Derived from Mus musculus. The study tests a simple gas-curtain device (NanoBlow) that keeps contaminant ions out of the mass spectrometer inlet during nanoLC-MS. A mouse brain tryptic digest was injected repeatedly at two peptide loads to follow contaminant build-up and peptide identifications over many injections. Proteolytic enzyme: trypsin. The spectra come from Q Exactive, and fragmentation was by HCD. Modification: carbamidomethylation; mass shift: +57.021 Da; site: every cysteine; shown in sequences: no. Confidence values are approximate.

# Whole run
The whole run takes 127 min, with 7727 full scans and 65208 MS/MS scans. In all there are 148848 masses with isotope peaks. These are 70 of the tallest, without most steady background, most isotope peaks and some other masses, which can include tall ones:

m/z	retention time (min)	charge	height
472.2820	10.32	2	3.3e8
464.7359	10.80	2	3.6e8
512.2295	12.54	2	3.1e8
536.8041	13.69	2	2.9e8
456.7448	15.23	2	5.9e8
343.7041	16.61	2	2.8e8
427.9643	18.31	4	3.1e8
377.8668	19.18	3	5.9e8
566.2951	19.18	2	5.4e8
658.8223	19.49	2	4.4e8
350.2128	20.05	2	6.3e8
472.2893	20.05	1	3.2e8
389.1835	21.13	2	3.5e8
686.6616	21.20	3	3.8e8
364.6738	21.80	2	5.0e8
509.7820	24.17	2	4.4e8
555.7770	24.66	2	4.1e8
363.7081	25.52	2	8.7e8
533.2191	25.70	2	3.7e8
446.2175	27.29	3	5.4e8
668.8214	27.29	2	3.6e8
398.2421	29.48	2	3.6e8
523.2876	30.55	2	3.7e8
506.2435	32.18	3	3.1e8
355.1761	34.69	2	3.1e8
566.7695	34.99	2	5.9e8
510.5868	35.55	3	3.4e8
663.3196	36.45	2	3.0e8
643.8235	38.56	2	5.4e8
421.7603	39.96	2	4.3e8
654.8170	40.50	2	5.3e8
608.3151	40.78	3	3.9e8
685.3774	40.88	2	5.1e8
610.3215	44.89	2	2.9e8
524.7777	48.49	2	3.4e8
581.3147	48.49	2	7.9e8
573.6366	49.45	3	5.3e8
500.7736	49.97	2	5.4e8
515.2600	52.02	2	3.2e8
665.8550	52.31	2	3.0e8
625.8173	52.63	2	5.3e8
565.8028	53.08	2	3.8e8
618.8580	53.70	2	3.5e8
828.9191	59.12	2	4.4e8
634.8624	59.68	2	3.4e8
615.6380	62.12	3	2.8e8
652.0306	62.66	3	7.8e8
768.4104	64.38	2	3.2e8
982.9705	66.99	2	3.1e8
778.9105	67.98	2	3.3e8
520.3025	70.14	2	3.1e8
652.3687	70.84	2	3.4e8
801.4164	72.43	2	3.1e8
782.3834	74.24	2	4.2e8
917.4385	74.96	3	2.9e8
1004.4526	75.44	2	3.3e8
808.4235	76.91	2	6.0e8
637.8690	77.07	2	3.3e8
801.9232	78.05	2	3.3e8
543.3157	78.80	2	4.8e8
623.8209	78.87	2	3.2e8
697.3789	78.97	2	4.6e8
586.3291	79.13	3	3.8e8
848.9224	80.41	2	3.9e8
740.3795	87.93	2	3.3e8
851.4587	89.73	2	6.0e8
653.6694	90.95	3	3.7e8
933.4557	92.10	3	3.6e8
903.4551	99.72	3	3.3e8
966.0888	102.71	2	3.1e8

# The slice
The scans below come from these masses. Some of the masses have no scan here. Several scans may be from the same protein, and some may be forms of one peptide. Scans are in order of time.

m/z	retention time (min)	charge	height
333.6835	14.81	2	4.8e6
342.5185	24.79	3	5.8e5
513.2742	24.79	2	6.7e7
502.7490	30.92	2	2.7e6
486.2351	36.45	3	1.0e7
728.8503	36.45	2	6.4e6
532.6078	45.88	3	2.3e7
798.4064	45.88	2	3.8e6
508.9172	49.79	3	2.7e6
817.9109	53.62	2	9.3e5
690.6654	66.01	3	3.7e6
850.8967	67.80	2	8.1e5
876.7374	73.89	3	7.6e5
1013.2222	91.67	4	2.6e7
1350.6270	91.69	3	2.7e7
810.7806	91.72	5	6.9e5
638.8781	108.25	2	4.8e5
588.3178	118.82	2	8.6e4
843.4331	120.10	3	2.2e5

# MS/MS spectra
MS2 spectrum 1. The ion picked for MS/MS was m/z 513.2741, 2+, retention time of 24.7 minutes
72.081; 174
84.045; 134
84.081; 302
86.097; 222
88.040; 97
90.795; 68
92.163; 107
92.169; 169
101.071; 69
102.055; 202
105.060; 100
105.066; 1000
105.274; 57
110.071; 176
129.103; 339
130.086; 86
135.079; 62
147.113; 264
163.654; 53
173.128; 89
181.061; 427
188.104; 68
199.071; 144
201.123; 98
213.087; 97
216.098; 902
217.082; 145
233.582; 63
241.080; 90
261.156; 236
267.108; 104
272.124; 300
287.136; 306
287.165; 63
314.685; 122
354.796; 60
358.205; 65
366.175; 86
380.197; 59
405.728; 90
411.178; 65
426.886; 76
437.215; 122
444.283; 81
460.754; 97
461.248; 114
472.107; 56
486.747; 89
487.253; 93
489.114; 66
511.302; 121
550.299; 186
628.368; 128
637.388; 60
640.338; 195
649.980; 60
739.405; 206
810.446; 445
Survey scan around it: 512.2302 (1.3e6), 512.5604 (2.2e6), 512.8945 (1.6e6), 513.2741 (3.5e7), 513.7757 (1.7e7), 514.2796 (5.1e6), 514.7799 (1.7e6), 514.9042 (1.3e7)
Assignments: 147.113 (y1 +K); 261.156 (y2 +N); 511.302 (y4 +HI); 640.338 (y5 +E); 739.405 (y6 +V); 810.446 (y7 +A); 405.728 (y7^2+); 216.098 (b2 +SQ); 287.136 (b3 +A); 129.103 (y1-H2O); 130.086 (y1-NH3); 460.754 (y8-H2O^2+); 461.248 (y8-NH3^2+); 199.071 (b2-NH3); 188.104 (a2); 267.108 (EH internal); 366.175 (VEH internal); 437.215 (AVEH internal); 72.081 (imm V); 84.045 (imm E-H2O); 84.081 (imm K-NH3); 86.097 (imm L/I); 101.071 (imm Q); 102.055 (imm E); 110.071 (imm H)
Hits:
1. SQAVEHINK	99%
Protein: Alpha-enolase (Eno1, P17182)

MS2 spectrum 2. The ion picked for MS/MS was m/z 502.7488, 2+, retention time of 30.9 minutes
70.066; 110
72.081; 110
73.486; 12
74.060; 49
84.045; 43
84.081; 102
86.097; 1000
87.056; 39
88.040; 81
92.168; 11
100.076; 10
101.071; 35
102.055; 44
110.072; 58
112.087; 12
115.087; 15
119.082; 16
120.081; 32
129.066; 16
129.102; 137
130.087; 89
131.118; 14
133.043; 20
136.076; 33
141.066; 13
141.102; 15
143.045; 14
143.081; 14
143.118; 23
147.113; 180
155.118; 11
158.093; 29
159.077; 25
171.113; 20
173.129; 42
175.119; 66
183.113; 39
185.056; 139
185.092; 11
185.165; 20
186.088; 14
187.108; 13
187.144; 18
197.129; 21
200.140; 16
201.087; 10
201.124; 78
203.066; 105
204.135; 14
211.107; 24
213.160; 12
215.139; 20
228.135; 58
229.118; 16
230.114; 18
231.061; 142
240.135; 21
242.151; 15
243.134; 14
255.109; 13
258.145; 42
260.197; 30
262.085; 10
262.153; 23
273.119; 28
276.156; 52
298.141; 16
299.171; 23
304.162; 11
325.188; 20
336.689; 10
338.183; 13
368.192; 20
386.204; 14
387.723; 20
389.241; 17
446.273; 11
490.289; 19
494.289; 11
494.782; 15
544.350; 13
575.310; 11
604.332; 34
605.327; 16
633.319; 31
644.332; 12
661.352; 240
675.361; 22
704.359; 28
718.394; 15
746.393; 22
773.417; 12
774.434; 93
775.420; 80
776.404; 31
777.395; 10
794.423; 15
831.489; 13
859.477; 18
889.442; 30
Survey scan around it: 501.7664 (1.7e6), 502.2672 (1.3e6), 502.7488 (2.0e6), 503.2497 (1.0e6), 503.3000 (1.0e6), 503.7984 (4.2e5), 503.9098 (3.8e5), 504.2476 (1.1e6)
Assignments: 147.113 (y1 +K); 276.156 (y2 +E); 389.241 (y3 +L); 490.289 (y4 +T); 604.332 (y5 +N); 661.352 (y6 +G); 774.434 (y7 +L); 387.723 (y7^2+); 231.061 (b2 +DD); 129.102 (y1-H2O); 130.087 (y1-NH3); 258.145 (y2-H2O); 644.332 (y6-NH3); 88.040 (a1); 203.066 (a2); 143.118 (LG-CO internal); 171.113 (LG internal); 187.144 (TL-CO internal); 197.129 (TL-H2O internal); 201.124 (DL-CO internal); 215.139 (TL internal); 229.118 (DL internal); 243.134 (LE internal); 255.109 (GNT-H2O internal); 273.119 (GNT internal); 386.204 (LGNT internal); 74.060 (imm T); 84.045 (imm E-H2O); 84.081 (imm K-NH3); 86.097 (imm L/I); 87.056 (imm N); 102.055 (imm E)
Hits:
1. DDLGNTLEK	99%
Protein: a variant or close relative of Core histone macro-H2A.1 (Macroh2a1, Q9QZQ8)

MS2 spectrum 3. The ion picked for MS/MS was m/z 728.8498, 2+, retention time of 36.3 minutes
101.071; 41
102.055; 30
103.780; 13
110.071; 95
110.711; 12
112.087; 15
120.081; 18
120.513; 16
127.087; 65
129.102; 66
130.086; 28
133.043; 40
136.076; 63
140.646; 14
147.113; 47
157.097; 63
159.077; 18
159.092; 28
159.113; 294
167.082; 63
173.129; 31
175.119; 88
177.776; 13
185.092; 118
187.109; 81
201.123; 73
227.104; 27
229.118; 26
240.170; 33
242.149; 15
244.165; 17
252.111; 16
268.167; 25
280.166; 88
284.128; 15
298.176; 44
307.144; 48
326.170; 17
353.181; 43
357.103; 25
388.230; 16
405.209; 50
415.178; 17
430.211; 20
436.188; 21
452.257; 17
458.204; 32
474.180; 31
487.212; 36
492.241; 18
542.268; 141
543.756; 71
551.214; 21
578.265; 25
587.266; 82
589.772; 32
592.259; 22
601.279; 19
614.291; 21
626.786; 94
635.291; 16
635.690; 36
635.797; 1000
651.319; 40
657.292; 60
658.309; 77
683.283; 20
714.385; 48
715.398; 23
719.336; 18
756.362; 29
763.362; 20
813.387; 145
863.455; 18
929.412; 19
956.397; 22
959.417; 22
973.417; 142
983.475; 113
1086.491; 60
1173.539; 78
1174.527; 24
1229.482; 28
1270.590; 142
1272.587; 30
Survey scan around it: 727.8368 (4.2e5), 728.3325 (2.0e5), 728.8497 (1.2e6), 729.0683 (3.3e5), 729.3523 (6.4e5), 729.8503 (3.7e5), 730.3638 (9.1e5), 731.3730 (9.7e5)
Assignments: 175.119 (y1 +R); 405.209 (y3 +TE); 542.268 (y4 +H); 657.292 (y5 +D); 756.362 (y6 +V); 813.387 (y7 +G); 973.417 (y8 +C); 487.212 (y8^2+); 1086.491 (y9 +L); 543.756 (y9^2+); 1173.539 (y10 +S); 587.266 (y10^2+); 1270.590 (y11 +P); 635.797 (y11^2+); 187.109 (b2 +SV); 956.397 (y8-NH3); 578.265 (y10-H2O^2+); 626.786 (y11-H2O^2+); 353.181 (b4-H2O); 159.113 (a2); 129.102 (GV-CO internal); 157.097 (GV internal); 167.082 (PS-H2O internal); 173.129 (SL-CO internal); 185.092 (PS internal); 201.123 (SL internal); 280.166 (PSL-H2O internal); 298.176 (PSL internal); 430.211 (LCGV internal); 458.204 (PSLC internal); 102.055 (imm E); 110.071 (imm H); 112.087 (imm R-NH3); 133.043 (imm C(cam))
Hits:
1. SVPSLCGVDHTER	99%
Protein: Protein kinase C gamma type (Prkcg, P63318)

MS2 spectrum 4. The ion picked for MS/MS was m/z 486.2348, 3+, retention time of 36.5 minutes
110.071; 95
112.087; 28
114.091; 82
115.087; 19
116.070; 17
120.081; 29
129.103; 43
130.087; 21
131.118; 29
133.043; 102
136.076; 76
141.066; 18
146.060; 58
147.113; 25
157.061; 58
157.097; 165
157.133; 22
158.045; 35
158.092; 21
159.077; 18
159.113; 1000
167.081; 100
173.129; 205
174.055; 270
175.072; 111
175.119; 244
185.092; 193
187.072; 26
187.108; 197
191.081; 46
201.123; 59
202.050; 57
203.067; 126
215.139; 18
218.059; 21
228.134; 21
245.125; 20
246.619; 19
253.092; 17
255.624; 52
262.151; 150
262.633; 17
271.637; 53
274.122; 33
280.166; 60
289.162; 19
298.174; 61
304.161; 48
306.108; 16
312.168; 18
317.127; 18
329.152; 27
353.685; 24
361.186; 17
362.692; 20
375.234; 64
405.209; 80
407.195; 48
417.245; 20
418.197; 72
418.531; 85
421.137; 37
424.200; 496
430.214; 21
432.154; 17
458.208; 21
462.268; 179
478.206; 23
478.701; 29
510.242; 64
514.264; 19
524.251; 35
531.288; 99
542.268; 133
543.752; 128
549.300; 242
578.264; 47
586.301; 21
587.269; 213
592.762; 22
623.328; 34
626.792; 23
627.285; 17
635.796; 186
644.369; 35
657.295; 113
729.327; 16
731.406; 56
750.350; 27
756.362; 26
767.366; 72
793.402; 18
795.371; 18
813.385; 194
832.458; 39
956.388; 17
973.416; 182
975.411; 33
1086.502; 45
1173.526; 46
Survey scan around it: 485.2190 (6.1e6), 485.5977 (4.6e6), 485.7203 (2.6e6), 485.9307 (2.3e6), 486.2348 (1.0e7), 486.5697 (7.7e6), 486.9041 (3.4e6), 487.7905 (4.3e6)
The same neutral mass as scan 3, at another charge and at about the same time. Shared peaks include scan 3's y6, y7, y8, y9, y9^2+, y10, y10^2+ and y11^2+.
Assignments: 175.119 (y1 +R); 304.161 (y2 +E); 405.209 (y3 +T); 542.268 (y4 +H); 271.637 (y4^2+); 657.295 (y5 +D); 329.152 (y5^2+); 756.362 (y6 +V); 813.385 (y7 +G); 407.195 (y7^2+); 973.416 (y8 +C); 1086.502 (y9 +L); 543.752 (y9^2+); 1173.526 (y10 +S); 587.269 (y10^2+); 635.796 (y11^2+ +P); 424.200 (y11^3+); 187.108 (b2 +SV); 158.092 (y1-NH3); 262.633 (y4-H2O^2+); 795.371 (y7-H2O); 956.388 (y8-NH3); 478.206 (y8-H2O^2+); 478.701 (y8-NH3^2+); 578.264 (y10-H2O^2+); 626.792 (y11-H2O^2+); 627.285 (y11-NH3^2+); 159.113 (a2); 129.103 (GV-CO internal); 157.097 (GV internal); 167.081 (PS-H2O internal); 173.129 (SL-CO internal); 185.092 (PS internal); 201.123 (SL internal); 218.059 (CG internal); 253.092 (DH internal); 274.122 (LC internal); 280.166 (PSL-H2O internal); 298.174 (PSL internal); 317.127 (CGV internal); 430.214 (LCGV internal); 432.154 (CGVD internal); 458.208 (PSLC internal); 110.071 (imm H); 112.087 (imm R-NH3); 133.043 (imm C(cam))
Hits:
1. SVPSLCGVDHTER	99%
Protein: Protein kinase C gamma type (Prkcg, P63318)

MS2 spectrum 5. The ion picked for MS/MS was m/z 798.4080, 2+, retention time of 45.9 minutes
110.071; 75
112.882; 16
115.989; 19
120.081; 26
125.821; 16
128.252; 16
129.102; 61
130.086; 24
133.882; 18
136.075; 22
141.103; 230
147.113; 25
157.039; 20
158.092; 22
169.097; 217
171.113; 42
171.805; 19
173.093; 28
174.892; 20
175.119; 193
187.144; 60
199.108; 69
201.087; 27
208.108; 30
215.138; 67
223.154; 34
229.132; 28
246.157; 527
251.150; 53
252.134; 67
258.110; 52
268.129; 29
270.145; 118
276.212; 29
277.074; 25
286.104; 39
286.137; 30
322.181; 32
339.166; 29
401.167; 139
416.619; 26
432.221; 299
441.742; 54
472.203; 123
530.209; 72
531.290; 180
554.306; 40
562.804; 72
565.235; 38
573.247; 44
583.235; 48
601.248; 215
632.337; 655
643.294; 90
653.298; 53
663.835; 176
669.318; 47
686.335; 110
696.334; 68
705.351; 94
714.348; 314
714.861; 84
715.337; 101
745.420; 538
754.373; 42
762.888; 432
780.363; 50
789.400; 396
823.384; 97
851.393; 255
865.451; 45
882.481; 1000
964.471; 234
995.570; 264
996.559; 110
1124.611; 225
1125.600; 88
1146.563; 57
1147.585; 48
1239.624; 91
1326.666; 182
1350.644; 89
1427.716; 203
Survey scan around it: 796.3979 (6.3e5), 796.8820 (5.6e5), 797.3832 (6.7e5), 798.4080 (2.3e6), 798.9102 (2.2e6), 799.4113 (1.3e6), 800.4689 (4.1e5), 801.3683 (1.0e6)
Assignments: 175.119 (y1 +R); 246.157 (y2 +A); 432.221 (y4 +GE); 531.290 (y5 +V); 632.337 (y6 +T); 745.420 (y7 +I); 882.481 (y8 +H); 441.742 (y8^2+); 995.570 (y9 +I); 1124.611 (y10 +E); 562.804 (y10^2+); 1239.624 (y11 +D); 1326.666 (y12 +S); 663.835 (y12^2+); 1427.716 (y13 +T); 762.888 (y14^2+ +P); 169.097 (b2 +AP); 270.145 (b3 +T); 472.203 (b5 +SD); 601.248 (b6 +E); 851.393 (b8 +IH); 964.471 (b9 +I); 1350.644 (b13); 158.092 (y1-NH3); 229.132 (y2-NH3); 865.451 (y8-NH3); 705.351 (y13-H2O^2+); 754.373 (y14-NH3^2+); 252.134 (b3-H2O); 339.166 (b4-H2O); 583.235 (b6-H2O); 141.103 (a2); 789.400 (precursor-H2O^2+); 171.113 (PT-CO internal); 173.093 (EA-CO internal); 187.144 (IT-CO internal); 199.108 (PT internal); 201.087 (EA internal); 215.138 (IT internal); 223.154 (IH-CO internal); 251.150 (IH internal); 258.110 (GEA internal); 401.167 (PTSD internal); 530.209 (PTSDE internal); 643.294 (PTSDEI internal); 110.071 (imm H)
Hits:
1. APTSDEIHITVGEAR	99%
Protein: Protein kinase C gamma type (Prkcg, P63318)

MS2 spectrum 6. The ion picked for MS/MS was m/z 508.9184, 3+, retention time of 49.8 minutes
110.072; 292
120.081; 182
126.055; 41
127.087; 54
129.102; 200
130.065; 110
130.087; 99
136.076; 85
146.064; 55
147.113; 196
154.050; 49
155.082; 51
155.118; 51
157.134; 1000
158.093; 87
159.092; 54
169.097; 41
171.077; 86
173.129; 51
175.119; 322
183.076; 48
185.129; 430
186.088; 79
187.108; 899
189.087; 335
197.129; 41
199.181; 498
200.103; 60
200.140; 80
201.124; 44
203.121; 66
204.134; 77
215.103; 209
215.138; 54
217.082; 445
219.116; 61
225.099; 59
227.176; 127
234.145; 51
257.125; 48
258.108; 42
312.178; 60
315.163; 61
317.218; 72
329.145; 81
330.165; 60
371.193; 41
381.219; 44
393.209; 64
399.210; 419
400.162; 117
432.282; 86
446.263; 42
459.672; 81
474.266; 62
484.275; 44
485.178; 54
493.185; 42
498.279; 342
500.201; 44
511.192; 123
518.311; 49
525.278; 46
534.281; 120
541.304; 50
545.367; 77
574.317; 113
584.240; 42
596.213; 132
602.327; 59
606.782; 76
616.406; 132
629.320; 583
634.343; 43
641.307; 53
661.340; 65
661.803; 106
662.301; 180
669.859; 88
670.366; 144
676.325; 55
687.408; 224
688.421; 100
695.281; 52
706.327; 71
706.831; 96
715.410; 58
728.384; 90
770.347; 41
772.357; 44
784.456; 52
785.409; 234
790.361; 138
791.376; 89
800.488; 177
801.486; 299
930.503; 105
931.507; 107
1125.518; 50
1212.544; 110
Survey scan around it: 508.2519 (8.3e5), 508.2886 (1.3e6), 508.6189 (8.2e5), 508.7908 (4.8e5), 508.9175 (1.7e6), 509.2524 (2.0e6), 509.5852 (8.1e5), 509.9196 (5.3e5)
Assignments: 175.119 (y1 +R); 312.178 (y2 +H); 399.210 (y3 +S); 498.279 (y4 +V); 629.320 (y5 +M); 315.163 (y5^2+); 728.384 (y6 +V); 785.409 (y7 +G); 393.209 (y7^2+); 1125.518 (y10 +N[-17.0265]GW); 606.782 (y11^2+ +S); 706.327 (y13^2+ +AQ); 185.129 (b2 +LA); 158.093 (y1-NH3); 661.803 (y12-H2O^2+); 662.301 (y12-NH3^2+); 157.134 (a2); 110.072 (imm H); 159.092 (imm W); 706.831 (y13^2+ isotope)
Hits:
1. LAQSN[-17.0265]GWGVMVSHR	70%
2. another sequence or form	30%
Protein: Alpha-enolase (Eno1, P17182) (or a close relative), if the peptide is right

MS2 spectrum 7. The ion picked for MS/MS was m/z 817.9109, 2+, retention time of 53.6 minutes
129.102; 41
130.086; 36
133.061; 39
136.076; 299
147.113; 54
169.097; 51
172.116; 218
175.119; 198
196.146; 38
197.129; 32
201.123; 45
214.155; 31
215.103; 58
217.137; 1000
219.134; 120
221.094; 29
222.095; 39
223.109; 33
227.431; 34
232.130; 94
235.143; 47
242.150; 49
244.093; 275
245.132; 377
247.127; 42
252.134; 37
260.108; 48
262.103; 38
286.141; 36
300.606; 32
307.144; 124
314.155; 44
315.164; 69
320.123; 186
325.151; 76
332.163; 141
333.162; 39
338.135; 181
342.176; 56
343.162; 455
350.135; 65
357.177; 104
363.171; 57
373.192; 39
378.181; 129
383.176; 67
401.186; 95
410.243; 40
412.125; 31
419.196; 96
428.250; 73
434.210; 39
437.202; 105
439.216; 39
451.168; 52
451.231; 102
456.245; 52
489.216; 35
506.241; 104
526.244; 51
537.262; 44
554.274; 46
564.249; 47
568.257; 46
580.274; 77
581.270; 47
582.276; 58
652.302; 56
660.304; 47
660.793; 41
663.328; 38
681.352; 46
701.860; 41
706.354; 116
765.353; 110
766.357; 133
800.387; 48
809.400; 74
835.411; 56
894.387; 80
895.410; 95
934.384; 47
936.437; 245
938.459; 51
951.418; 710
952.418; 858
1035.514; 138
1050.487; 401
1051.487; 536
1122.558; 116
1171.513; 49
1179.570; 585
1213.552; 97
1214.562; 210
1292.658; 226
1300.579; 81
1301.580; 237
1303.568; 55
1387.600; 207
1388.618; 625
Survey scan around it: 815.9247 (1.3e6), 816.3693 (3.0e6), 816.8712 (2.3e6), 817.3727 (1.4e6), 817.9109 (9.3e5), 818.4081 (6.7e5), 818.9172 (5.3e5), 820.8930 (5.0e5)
Assignments: 147.113 (y1 +K); 307.144 (y2 +C); 378.181 (y3 +A); 506.241 (y4 +Q); 706.354 (y6 +SL); 936.437 (y8 +TE); 1035.514 (y9 +V); 1122.558 (y10 +S); 1179.570 (y11 +G); 1292.658 (y12 +I); 215.103 (b2 +VN[+0.9840]); 343.162 (b3 +Q); 456.245 (b4 +I); 129.102 (y1-H2O); 130.086 (y1-NH3); 489.216 (y4-NH3); 701.860 (y13-H2O^2+); 325.151 (b3-H2O); 439.216 (b4-NH3); 681.352 (b7-H2O); 315.164 (a3); 428.250 (a4); 809.400 (precursor-NH3^2+); 357.177 (N[+0.9840]QI internal)
Hits:
1. VN[+0.9840]QIGSVTESLQACK	65%
2. VN[+0.9840]QIGSVTESIQACK	35%
Leucine and isoleucine cannot be told apart here.
Protein: Alpha-enolase (Eno1, P17182) (or a close relative)

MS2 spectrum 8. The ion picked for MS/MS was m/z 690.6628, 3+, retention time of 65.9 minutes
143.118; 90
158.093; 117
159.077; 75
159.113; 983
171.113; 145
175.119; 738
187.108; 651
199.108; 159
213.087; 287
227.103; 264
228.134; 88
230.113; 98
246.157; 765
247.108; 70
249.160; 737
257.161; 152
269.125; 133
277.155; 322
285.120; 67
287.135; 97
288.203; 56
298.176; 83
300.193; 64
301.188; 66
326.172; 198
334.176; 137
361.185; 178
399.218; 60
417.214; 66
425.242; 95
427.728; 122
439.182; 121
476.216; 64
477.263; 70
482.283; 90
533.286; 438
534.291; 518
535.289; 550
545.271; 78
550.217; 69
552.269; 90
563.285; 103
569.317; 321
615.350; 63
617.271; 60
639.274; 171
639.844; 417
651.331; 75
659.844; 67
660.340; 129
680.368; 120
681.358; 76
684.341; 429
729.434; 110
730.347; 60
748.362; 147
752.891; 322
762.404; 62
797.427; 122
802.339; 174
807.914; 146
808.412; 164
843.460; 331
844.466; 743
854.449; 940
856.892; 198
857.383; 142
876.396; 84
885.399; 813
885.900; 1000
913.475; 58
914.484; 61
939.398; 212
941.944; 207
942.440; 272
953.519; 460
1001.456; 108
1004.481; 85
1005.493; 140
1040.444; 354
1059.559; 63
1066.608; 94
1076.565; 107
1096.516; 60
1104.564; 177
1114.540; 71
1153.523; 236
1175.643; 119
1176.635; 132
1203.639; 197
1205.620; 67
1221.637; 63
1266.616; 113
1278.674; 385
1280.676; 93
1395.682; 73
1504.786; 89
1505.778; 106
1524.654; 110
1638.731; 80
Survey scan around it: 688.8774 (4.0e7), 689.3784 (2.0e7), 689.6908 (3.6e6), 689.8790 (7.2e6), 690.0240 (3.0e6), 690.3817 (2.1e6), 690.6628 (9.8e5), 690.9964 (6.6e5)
Assignments: 175.119 (y1 +R); 246.157 (y2 +A); 361.185 (y3 +D); 476.216 (y4 +D); 639.274 (y5 +Y); 802.339 (y6 +Y); 939.398 (y7 +H); 1040.444 (y8 +T); 1153.523 (y9 +L); 1266.616 (y10 +L); 748.362 (y12^2+ +TQ); 856.892 (y14^2+ +GC); 885.399 (y15^2+ +G); 941.944 (y16^2+ +I); 187.108 (b2 +SV); 300.193 (b3 +I); 158.093 (y1-NH3); 1638.731 (y13-NH3); 876.396 (y15-H2O^2+); 159.113 (a2); 228.134 (IGG internal); 885.900 (y15^2+ isotope); 942.440 (y16^2+ isotope)
Hits:
1. SVIGGCTQLLTHYYDDAR selected as M+1	90%
Protein: Long-chain-fatty-acid--CoA ligase 6 (Acsl6, Q91WC3)

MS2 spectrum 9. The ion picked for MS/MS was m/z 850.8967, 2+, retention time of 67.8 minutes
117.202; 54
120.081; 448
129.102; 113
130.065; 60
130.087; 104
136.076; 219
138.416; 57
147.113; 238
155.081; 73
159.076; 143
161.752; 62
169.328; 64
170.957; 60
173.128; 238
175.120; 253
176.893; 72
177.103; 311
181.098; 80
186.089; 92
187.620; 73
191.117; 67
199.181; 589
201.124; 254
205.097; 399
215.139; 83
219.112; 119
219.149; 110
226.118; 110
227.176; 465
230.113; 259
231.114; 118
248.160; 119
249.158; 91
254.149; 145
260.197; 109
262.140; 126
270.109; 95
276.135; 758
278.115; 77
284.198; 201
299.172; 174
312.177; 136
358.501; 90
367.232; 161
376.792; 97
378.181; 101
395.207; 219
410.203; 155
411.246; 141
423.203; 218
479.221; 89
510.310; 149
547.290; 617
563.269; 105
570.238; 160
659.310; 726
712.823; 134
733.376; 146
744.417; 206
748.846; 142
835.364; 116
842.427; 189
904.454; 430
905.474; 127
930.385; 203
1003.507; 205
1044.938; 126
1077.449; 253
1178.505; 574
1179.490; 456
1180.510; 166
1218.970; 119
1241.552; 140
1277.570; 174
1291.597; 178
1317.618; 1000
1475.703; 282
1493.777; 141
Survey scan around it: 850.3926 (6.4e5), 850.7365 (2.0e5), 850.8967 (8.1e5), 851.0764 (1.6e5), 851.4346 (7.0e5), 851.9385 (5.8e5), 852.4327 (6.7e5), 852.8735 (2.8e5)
Assignments: 175.120 (y1 +R); 312.177 (y2 +H); 411.246 (y3 +V); 510.310 (y4 +V); 744.417 (y6 +SF); 904.454 (y7 +C); 1003.507 (y8 +V); 1291.597 (y10 +CQ); 410.203 (b4); 570.238 (b5 +C); 254.149 (a3); 120.081 (imm F)
Hits:
1. [-17.0265]-QGLQCQVCSFVVHR	90%
Protein: Protein kinase C gamma type (Prkcg, P63318)
Probably co-isolated: GFAFVTFDDHDSVDK (2+, m/z 850.38): 147.113 (y1); 205.097 (b2); 262.140 (y2); 276.135 (b3); 423.203 (b4); 563.269 (y5); 930.385 (y8); 1077.449 (y9); 1277.570 (y11)

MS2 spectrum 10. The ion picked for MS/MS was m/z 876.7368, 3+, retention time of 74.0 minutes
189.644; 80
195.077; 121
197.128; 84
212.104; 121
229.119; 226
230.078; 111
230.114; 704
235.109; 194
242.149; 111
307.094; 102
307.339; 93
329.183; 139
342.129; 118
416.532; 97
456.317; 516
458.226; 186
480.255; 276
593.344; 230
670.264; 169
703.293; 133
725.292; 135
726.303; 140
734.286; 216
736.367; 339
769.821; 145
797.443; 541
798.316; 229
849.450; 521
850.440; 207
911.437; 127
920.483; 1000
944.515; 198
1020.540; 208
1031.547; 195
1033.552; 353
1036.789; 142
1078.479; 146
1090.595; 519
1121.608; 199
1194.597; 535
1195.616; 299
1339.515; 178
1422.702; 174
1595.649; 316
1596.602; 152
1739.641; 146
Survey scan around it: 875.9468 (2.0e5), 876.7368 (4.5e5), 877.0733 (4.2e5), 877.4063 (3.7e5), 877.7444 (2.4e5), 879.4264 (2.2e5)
Assignments: 197.128 (y3^2+ +FVK); 736.367 (y6 +NDN); 849.450 (y7 +L); 920.483 (y8 +A); 1033.552 (y9 +I); 1090.595 (y10 +G); 1339.515 (b12); 670.264 (b12^2+); 734.286 (b14^2+ +AG); 769.821 (b15^2+ +A); 1595.649 (b16 +G); 798.316 (b16^2+); 725.292 (b14-H2O^2+); 235.109 (a2); 242.149 (AGI internal)
Hits:
1. DFNSNSHSSTFDAGAGIALNDNFVK	90%
Protein: Glyceraldehyde-3-phosphate dehydrogenase (Gapdh, P16858)

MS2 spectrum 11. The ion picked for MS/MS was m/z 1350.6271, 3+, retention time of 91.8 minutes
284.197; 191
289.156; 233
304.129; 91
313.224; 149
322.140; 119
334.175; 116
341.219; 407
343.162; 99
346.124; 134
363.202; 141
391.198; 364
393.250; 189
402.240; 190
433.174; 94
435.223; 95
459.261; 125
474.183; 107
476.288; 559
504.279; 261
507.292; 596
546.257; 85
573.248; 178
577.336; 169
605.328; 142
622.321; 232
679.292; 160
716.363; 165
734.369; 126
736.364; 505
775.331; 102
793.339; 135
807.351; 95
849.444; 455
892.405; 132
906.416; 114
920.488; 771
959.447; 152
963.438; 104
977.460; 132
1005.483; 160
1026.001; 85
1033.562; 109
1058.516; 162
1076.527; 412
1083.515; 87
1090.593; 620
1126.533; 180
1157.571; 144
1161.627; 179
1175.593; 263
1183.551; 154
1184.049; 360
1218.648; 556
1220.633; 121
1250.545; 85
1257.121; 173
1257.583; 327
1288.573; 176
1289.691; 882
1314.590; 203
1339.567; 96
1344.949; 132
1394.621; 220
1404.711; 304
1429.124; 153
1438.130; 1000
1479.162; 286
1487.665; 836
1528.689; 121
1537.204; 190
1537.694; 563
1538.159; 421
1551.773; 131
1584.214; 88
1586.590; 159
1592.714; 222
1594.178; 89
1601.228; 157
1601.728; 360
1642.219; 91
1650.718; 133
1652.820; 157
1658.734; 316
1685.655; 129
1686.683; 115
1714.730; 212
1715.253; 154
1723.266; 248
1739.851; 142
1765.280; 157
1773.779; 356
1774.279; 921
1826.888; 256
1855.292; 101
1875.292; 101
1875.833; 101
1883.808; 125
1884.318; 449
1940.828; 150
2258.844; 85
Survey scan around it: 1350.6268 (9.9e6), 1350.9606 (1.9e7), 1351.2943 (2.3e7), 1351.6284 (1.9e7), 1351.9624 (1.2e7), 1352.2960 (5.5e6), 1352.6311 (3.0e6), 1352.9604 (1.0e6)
Relative to scan 10, the neutral mass is about 1421.67 Da heavier. Recurring here: scan 10's y6, y7, y8, y9 and y10.
Assignments: 393.250 (y3 +FVK); 507.292 (y4 +N); 622.321 (y5 +D); 736.364 (y6 +N); 849.444 (y7 +L); 920.488 (y8 +A); 1033.562 (y9 +I); 1090.593 (y10 +G); 1161.627 (y11 +A); 1218.648 (y12 +G); 1289.691 (y13 +A); 1404.711 (y14 +D); 1551.773 (y15 +F); 1652.820 (y16 +T); 1739.851 (y17 +S); 1826.888 (y18 +S); 1026.001 (y20^2+ +SH); 1126.533 (y22^2+ +SN); 1183.551 (y23^2+ +N); 1314.590 (y25^2+ +DF); 1394.621 (y26^2+ +C); 1438.130 (y27^2+ +S); 1487.665 (y28^2+ +V); 1537.204 (y29^2+ +V); 1658.734 (y31^2+ +DQ); 1723.266 (y32^2+ +E); 1773.779 (y33^2+ +T); 1855.292 (y34^2+ +Y); 1883.808 (y35^2+ +G); 284.197 (b3 +GIL); 341.219 (b4 +G); 504.279 (b5 +Y); 605.328 (b6 +T); 734.369 (b7 +E); 977.460 (b9 +DQ); 1076.527 (b10 +V); 1175.593 (b11 +V); 1537.694 (b14 +SCD); 1601.228 (b31^2+); 1429.124 (y27-H2O^2+); 1479.162 (y28-NH3^2+); 1528.689 (y29-NH3^2+); 1714.730 (y32-NH3^2+); 1765.280 (y33-NH3^2+); 1875.292 (y35-NH3^2+); 716.363 (b7-H2O); 959.447 (b9-H2O); 1058.516 (b10-H2O); 1157.571 (b11-H2O); 1592.714 (b31-NH3^2+); 313.224 (a4); 476.288 (a5); 577.336 (a6); 1344.949 (precursor-NH3^3+); 304.129 (GYT-H2O internal); 322.140 (GYT internal); 334.175 (LGY internal); 343.162 (DQV internal); 346.124 (TED internal); 435.223 (LGYT internal); 474.183 (TEDQ internal); 1184.049 (y23^2+ isotope); 1601.728 (b31^2+ isotope); 1774.279 (y33^2+ isotope); 1884.318 (y35^2+ isotope)
Hits:
1. GILGYTEDQVVSCDFNSNSHSSTFDAGAGIALNDNFVK	99%
Protein: Glyceraldehyde-3-phosphate dehydrogenase (Gapdh, P16858)

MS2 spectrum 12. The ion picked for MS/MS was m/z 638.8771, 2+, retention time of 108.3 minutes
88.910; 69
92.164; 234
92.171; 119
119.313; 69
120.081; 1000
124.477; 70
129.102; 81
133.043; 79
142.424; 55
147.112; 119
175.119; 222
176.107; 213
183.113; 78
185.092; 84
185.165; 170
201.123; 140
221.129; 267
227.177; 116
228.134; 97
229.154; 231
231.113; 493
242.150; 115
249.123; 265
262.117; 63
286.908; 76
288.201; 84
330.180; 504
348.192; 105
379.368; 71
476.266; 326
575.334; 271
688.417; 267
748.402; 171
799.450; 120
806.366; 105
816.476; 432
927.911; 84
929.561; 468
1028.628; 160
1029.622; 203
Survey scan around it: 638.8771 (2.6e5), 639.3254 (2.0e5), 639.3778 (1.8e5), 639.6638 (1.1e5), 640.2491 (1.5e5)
Assignments: 175.119 (y1 +R); 288.201 (y2 +L); 476.266 (y4 +GM); 575.334 (y5 +V); 688.417 (y6 +L); 816.476 (y7 +Q); 929.561 (y8 +I); 1028.628 (y9 +V); 249.123 (b2 +FT); 348.192 (b3 +V); 799.450 (y7-NH3); 231.113 (b2-H2O); 330.180 (b3-H2O); 221.129 (a2); 183.113 (TV-H2O internal); 201.123 (TV internal); 242.150 (IQ internal); 120.081 (imm F); 1029.622 (y9 isotope)
Hits:
1. FTVIQLVGMLR	99%
Protein: Ephrin type-A receptor 4 (Epha4, Q03137) (or a close relative)

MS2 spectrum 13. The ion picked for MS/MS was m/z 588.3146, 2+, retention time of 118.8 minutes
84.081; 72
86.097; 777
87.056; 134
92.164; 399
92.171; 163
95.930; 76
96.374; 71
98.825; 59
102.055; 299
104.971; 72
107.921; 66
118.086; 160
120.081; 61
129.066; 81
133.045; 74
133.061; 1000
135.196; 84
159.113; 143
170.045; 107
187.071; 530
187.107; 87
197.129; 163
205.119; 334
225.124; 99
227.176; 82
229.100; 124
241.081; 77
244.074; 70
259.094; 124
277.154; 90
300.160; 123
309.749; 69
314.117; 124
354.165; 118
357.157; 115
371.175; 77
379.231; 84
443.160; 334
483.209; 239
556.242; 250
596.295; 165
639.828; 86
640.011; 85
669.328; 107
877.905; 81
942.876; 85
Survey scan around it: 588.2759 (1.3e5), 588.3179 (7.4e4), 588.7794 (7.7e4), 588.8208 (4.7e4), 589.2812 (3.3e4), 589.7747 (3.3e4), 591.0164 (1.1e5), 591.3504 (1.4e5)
Assignments: 118.086 (y1 +V); 205.119 (y2 +S); 225.124 (b2 +[-17.0265]-QI); 354.165 (b3 +E); 483.209 (b4 +E); 596.295 (b5 +L); 187.107 (y2-H2O); 197.129 (a2); 86.097 (imm L/I); 102.055 (imm E)
Hits:
1. [-17.0265]-QIEELYLVSV	99%
Protein: Long-chain-fatty-acid--CoA ligase 6 (Acsl6, Q91WC3)

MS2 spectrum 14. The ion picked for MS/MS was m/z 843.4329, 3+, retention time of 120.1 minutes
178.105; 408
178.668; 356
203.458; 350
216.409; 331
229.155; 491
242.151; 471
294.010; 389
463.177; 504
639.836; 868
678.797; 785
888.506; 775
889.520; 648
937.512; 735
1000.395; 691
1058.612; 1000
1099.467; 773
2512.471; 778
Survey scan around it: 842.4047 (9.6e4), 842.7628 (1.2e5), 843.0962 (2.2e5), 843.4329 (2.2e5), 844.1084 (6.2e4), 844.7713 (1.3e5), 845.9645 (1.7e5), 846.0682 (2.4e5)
Assignments: 888.506 (y8); 1058.612 (y10 +AV); 1000.395 (b8); 1099.467 (b9 +V); 242.151 (AVA internal)
Hits:
1. EHEQTDPYVQQIAVAILDSLEK selected as M+2	40%
2. EHEQTDPYVQQ[+0.9840]IAVAILDSLEK selected as M+1	10%
3. EHEQTDPYVQ[+0.9840]QIAVAILDSLEK selected as M+1	10%
4. another sequence or form	40%
A deamidated peptide is hard to tell from a heavier isotope of the unmodified one.
Protein: Protein zyg-11 homolog B (Zyg11b, Q3UFS0), if the peptide is right

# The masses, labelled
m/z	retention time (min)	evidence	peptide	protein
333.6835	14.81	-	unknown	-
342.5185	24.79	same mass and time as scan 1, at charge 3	SQAVEHINK	Eno1
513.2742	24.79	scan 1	SQAVEHINK	Eno1
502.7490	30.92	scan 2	DDLGNTLEK	a variant or close relative of Macroh2a1
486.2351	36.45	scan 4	SVPSLCGVDHTER	Prkcg
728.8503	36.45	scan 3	SVPSLCGVDHTER	Prkcg
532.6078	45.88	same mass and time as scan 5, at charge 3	APTSDEIHITVGEAR	Prkcg
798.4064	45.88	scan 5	APTSDEIHITVGEAR	Prkcg
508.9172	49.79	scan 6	LAQSN[-17.0265]GWGVMVSHR (uncertain)	Eno1 (or a close relative), if the peptide is right
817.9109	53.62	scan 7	VN[+0.9840]QIGSVTESLQACK (I or L uncertain)	Eno1 (or a close relative)
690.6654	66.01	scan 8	SVIGGCTQLLTHYYDDAR selected as M+1	Acsl6
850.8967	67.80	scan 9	[-17.0265]-QGLQCQVCSFVVHR	Prkcg
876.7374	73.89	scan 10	DFNSNSHSSTFDAGAGIALNDNFVK	Gapdh
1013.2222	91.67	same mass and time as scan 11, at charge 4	GILGYTEDQVVSCDFNSNSHSSTFDAGAGIALNDNFVK	Gapdh
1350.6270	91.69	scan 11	GILGYTEDQVVSCDFNSNSHSSTFDAGAGIALNDNFVK	Gapdh
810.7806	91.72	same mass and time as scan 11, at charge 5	GILGYTEDQVVSCDFNSNSHSSTFDAGAGIALNDNFVK	Gapdh
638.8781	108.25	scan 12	FTVIQLVGMLR	Epha4 (or a close relative)
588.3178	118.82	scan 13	[-17.0265]-QIEELYLVSV	Acsl6
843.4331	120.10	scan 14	EHEQTDPYVQQIAVAILDSLEK selected as M+2 (only a guess)	Zyg11b, if the peptide is right

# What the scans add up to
- Scans 1 and 7: 2 peptides of Alpha-enolase (Eno1, P17182). These scans cover residues 63-71 and 344-358 of its 434 residues. 1 of the peptides could also come from a close relative. Scan 6 may belong here too.
- Scans 3, 4, 5 and 9: 3 peptides of Protein kinase C gamma type (Prkcg, P63318). These scans cover residues 62-75, 145-157 and 167-181 of its 697 residues.
- Scans 8 and 13: 2 peptides of Long-chain-fatty-acid--CoA ligase 6 (Acsl6, Q91WC3). These scans cover residues 73-90 and 688-697 of its 697 residues.
- Scans 10 and 11: 2 peptides of Glyceraldehyde-3-phosphate dehydrogenase (Gapdh, P16858). These scans cover residues 270-307 of its 333 residues.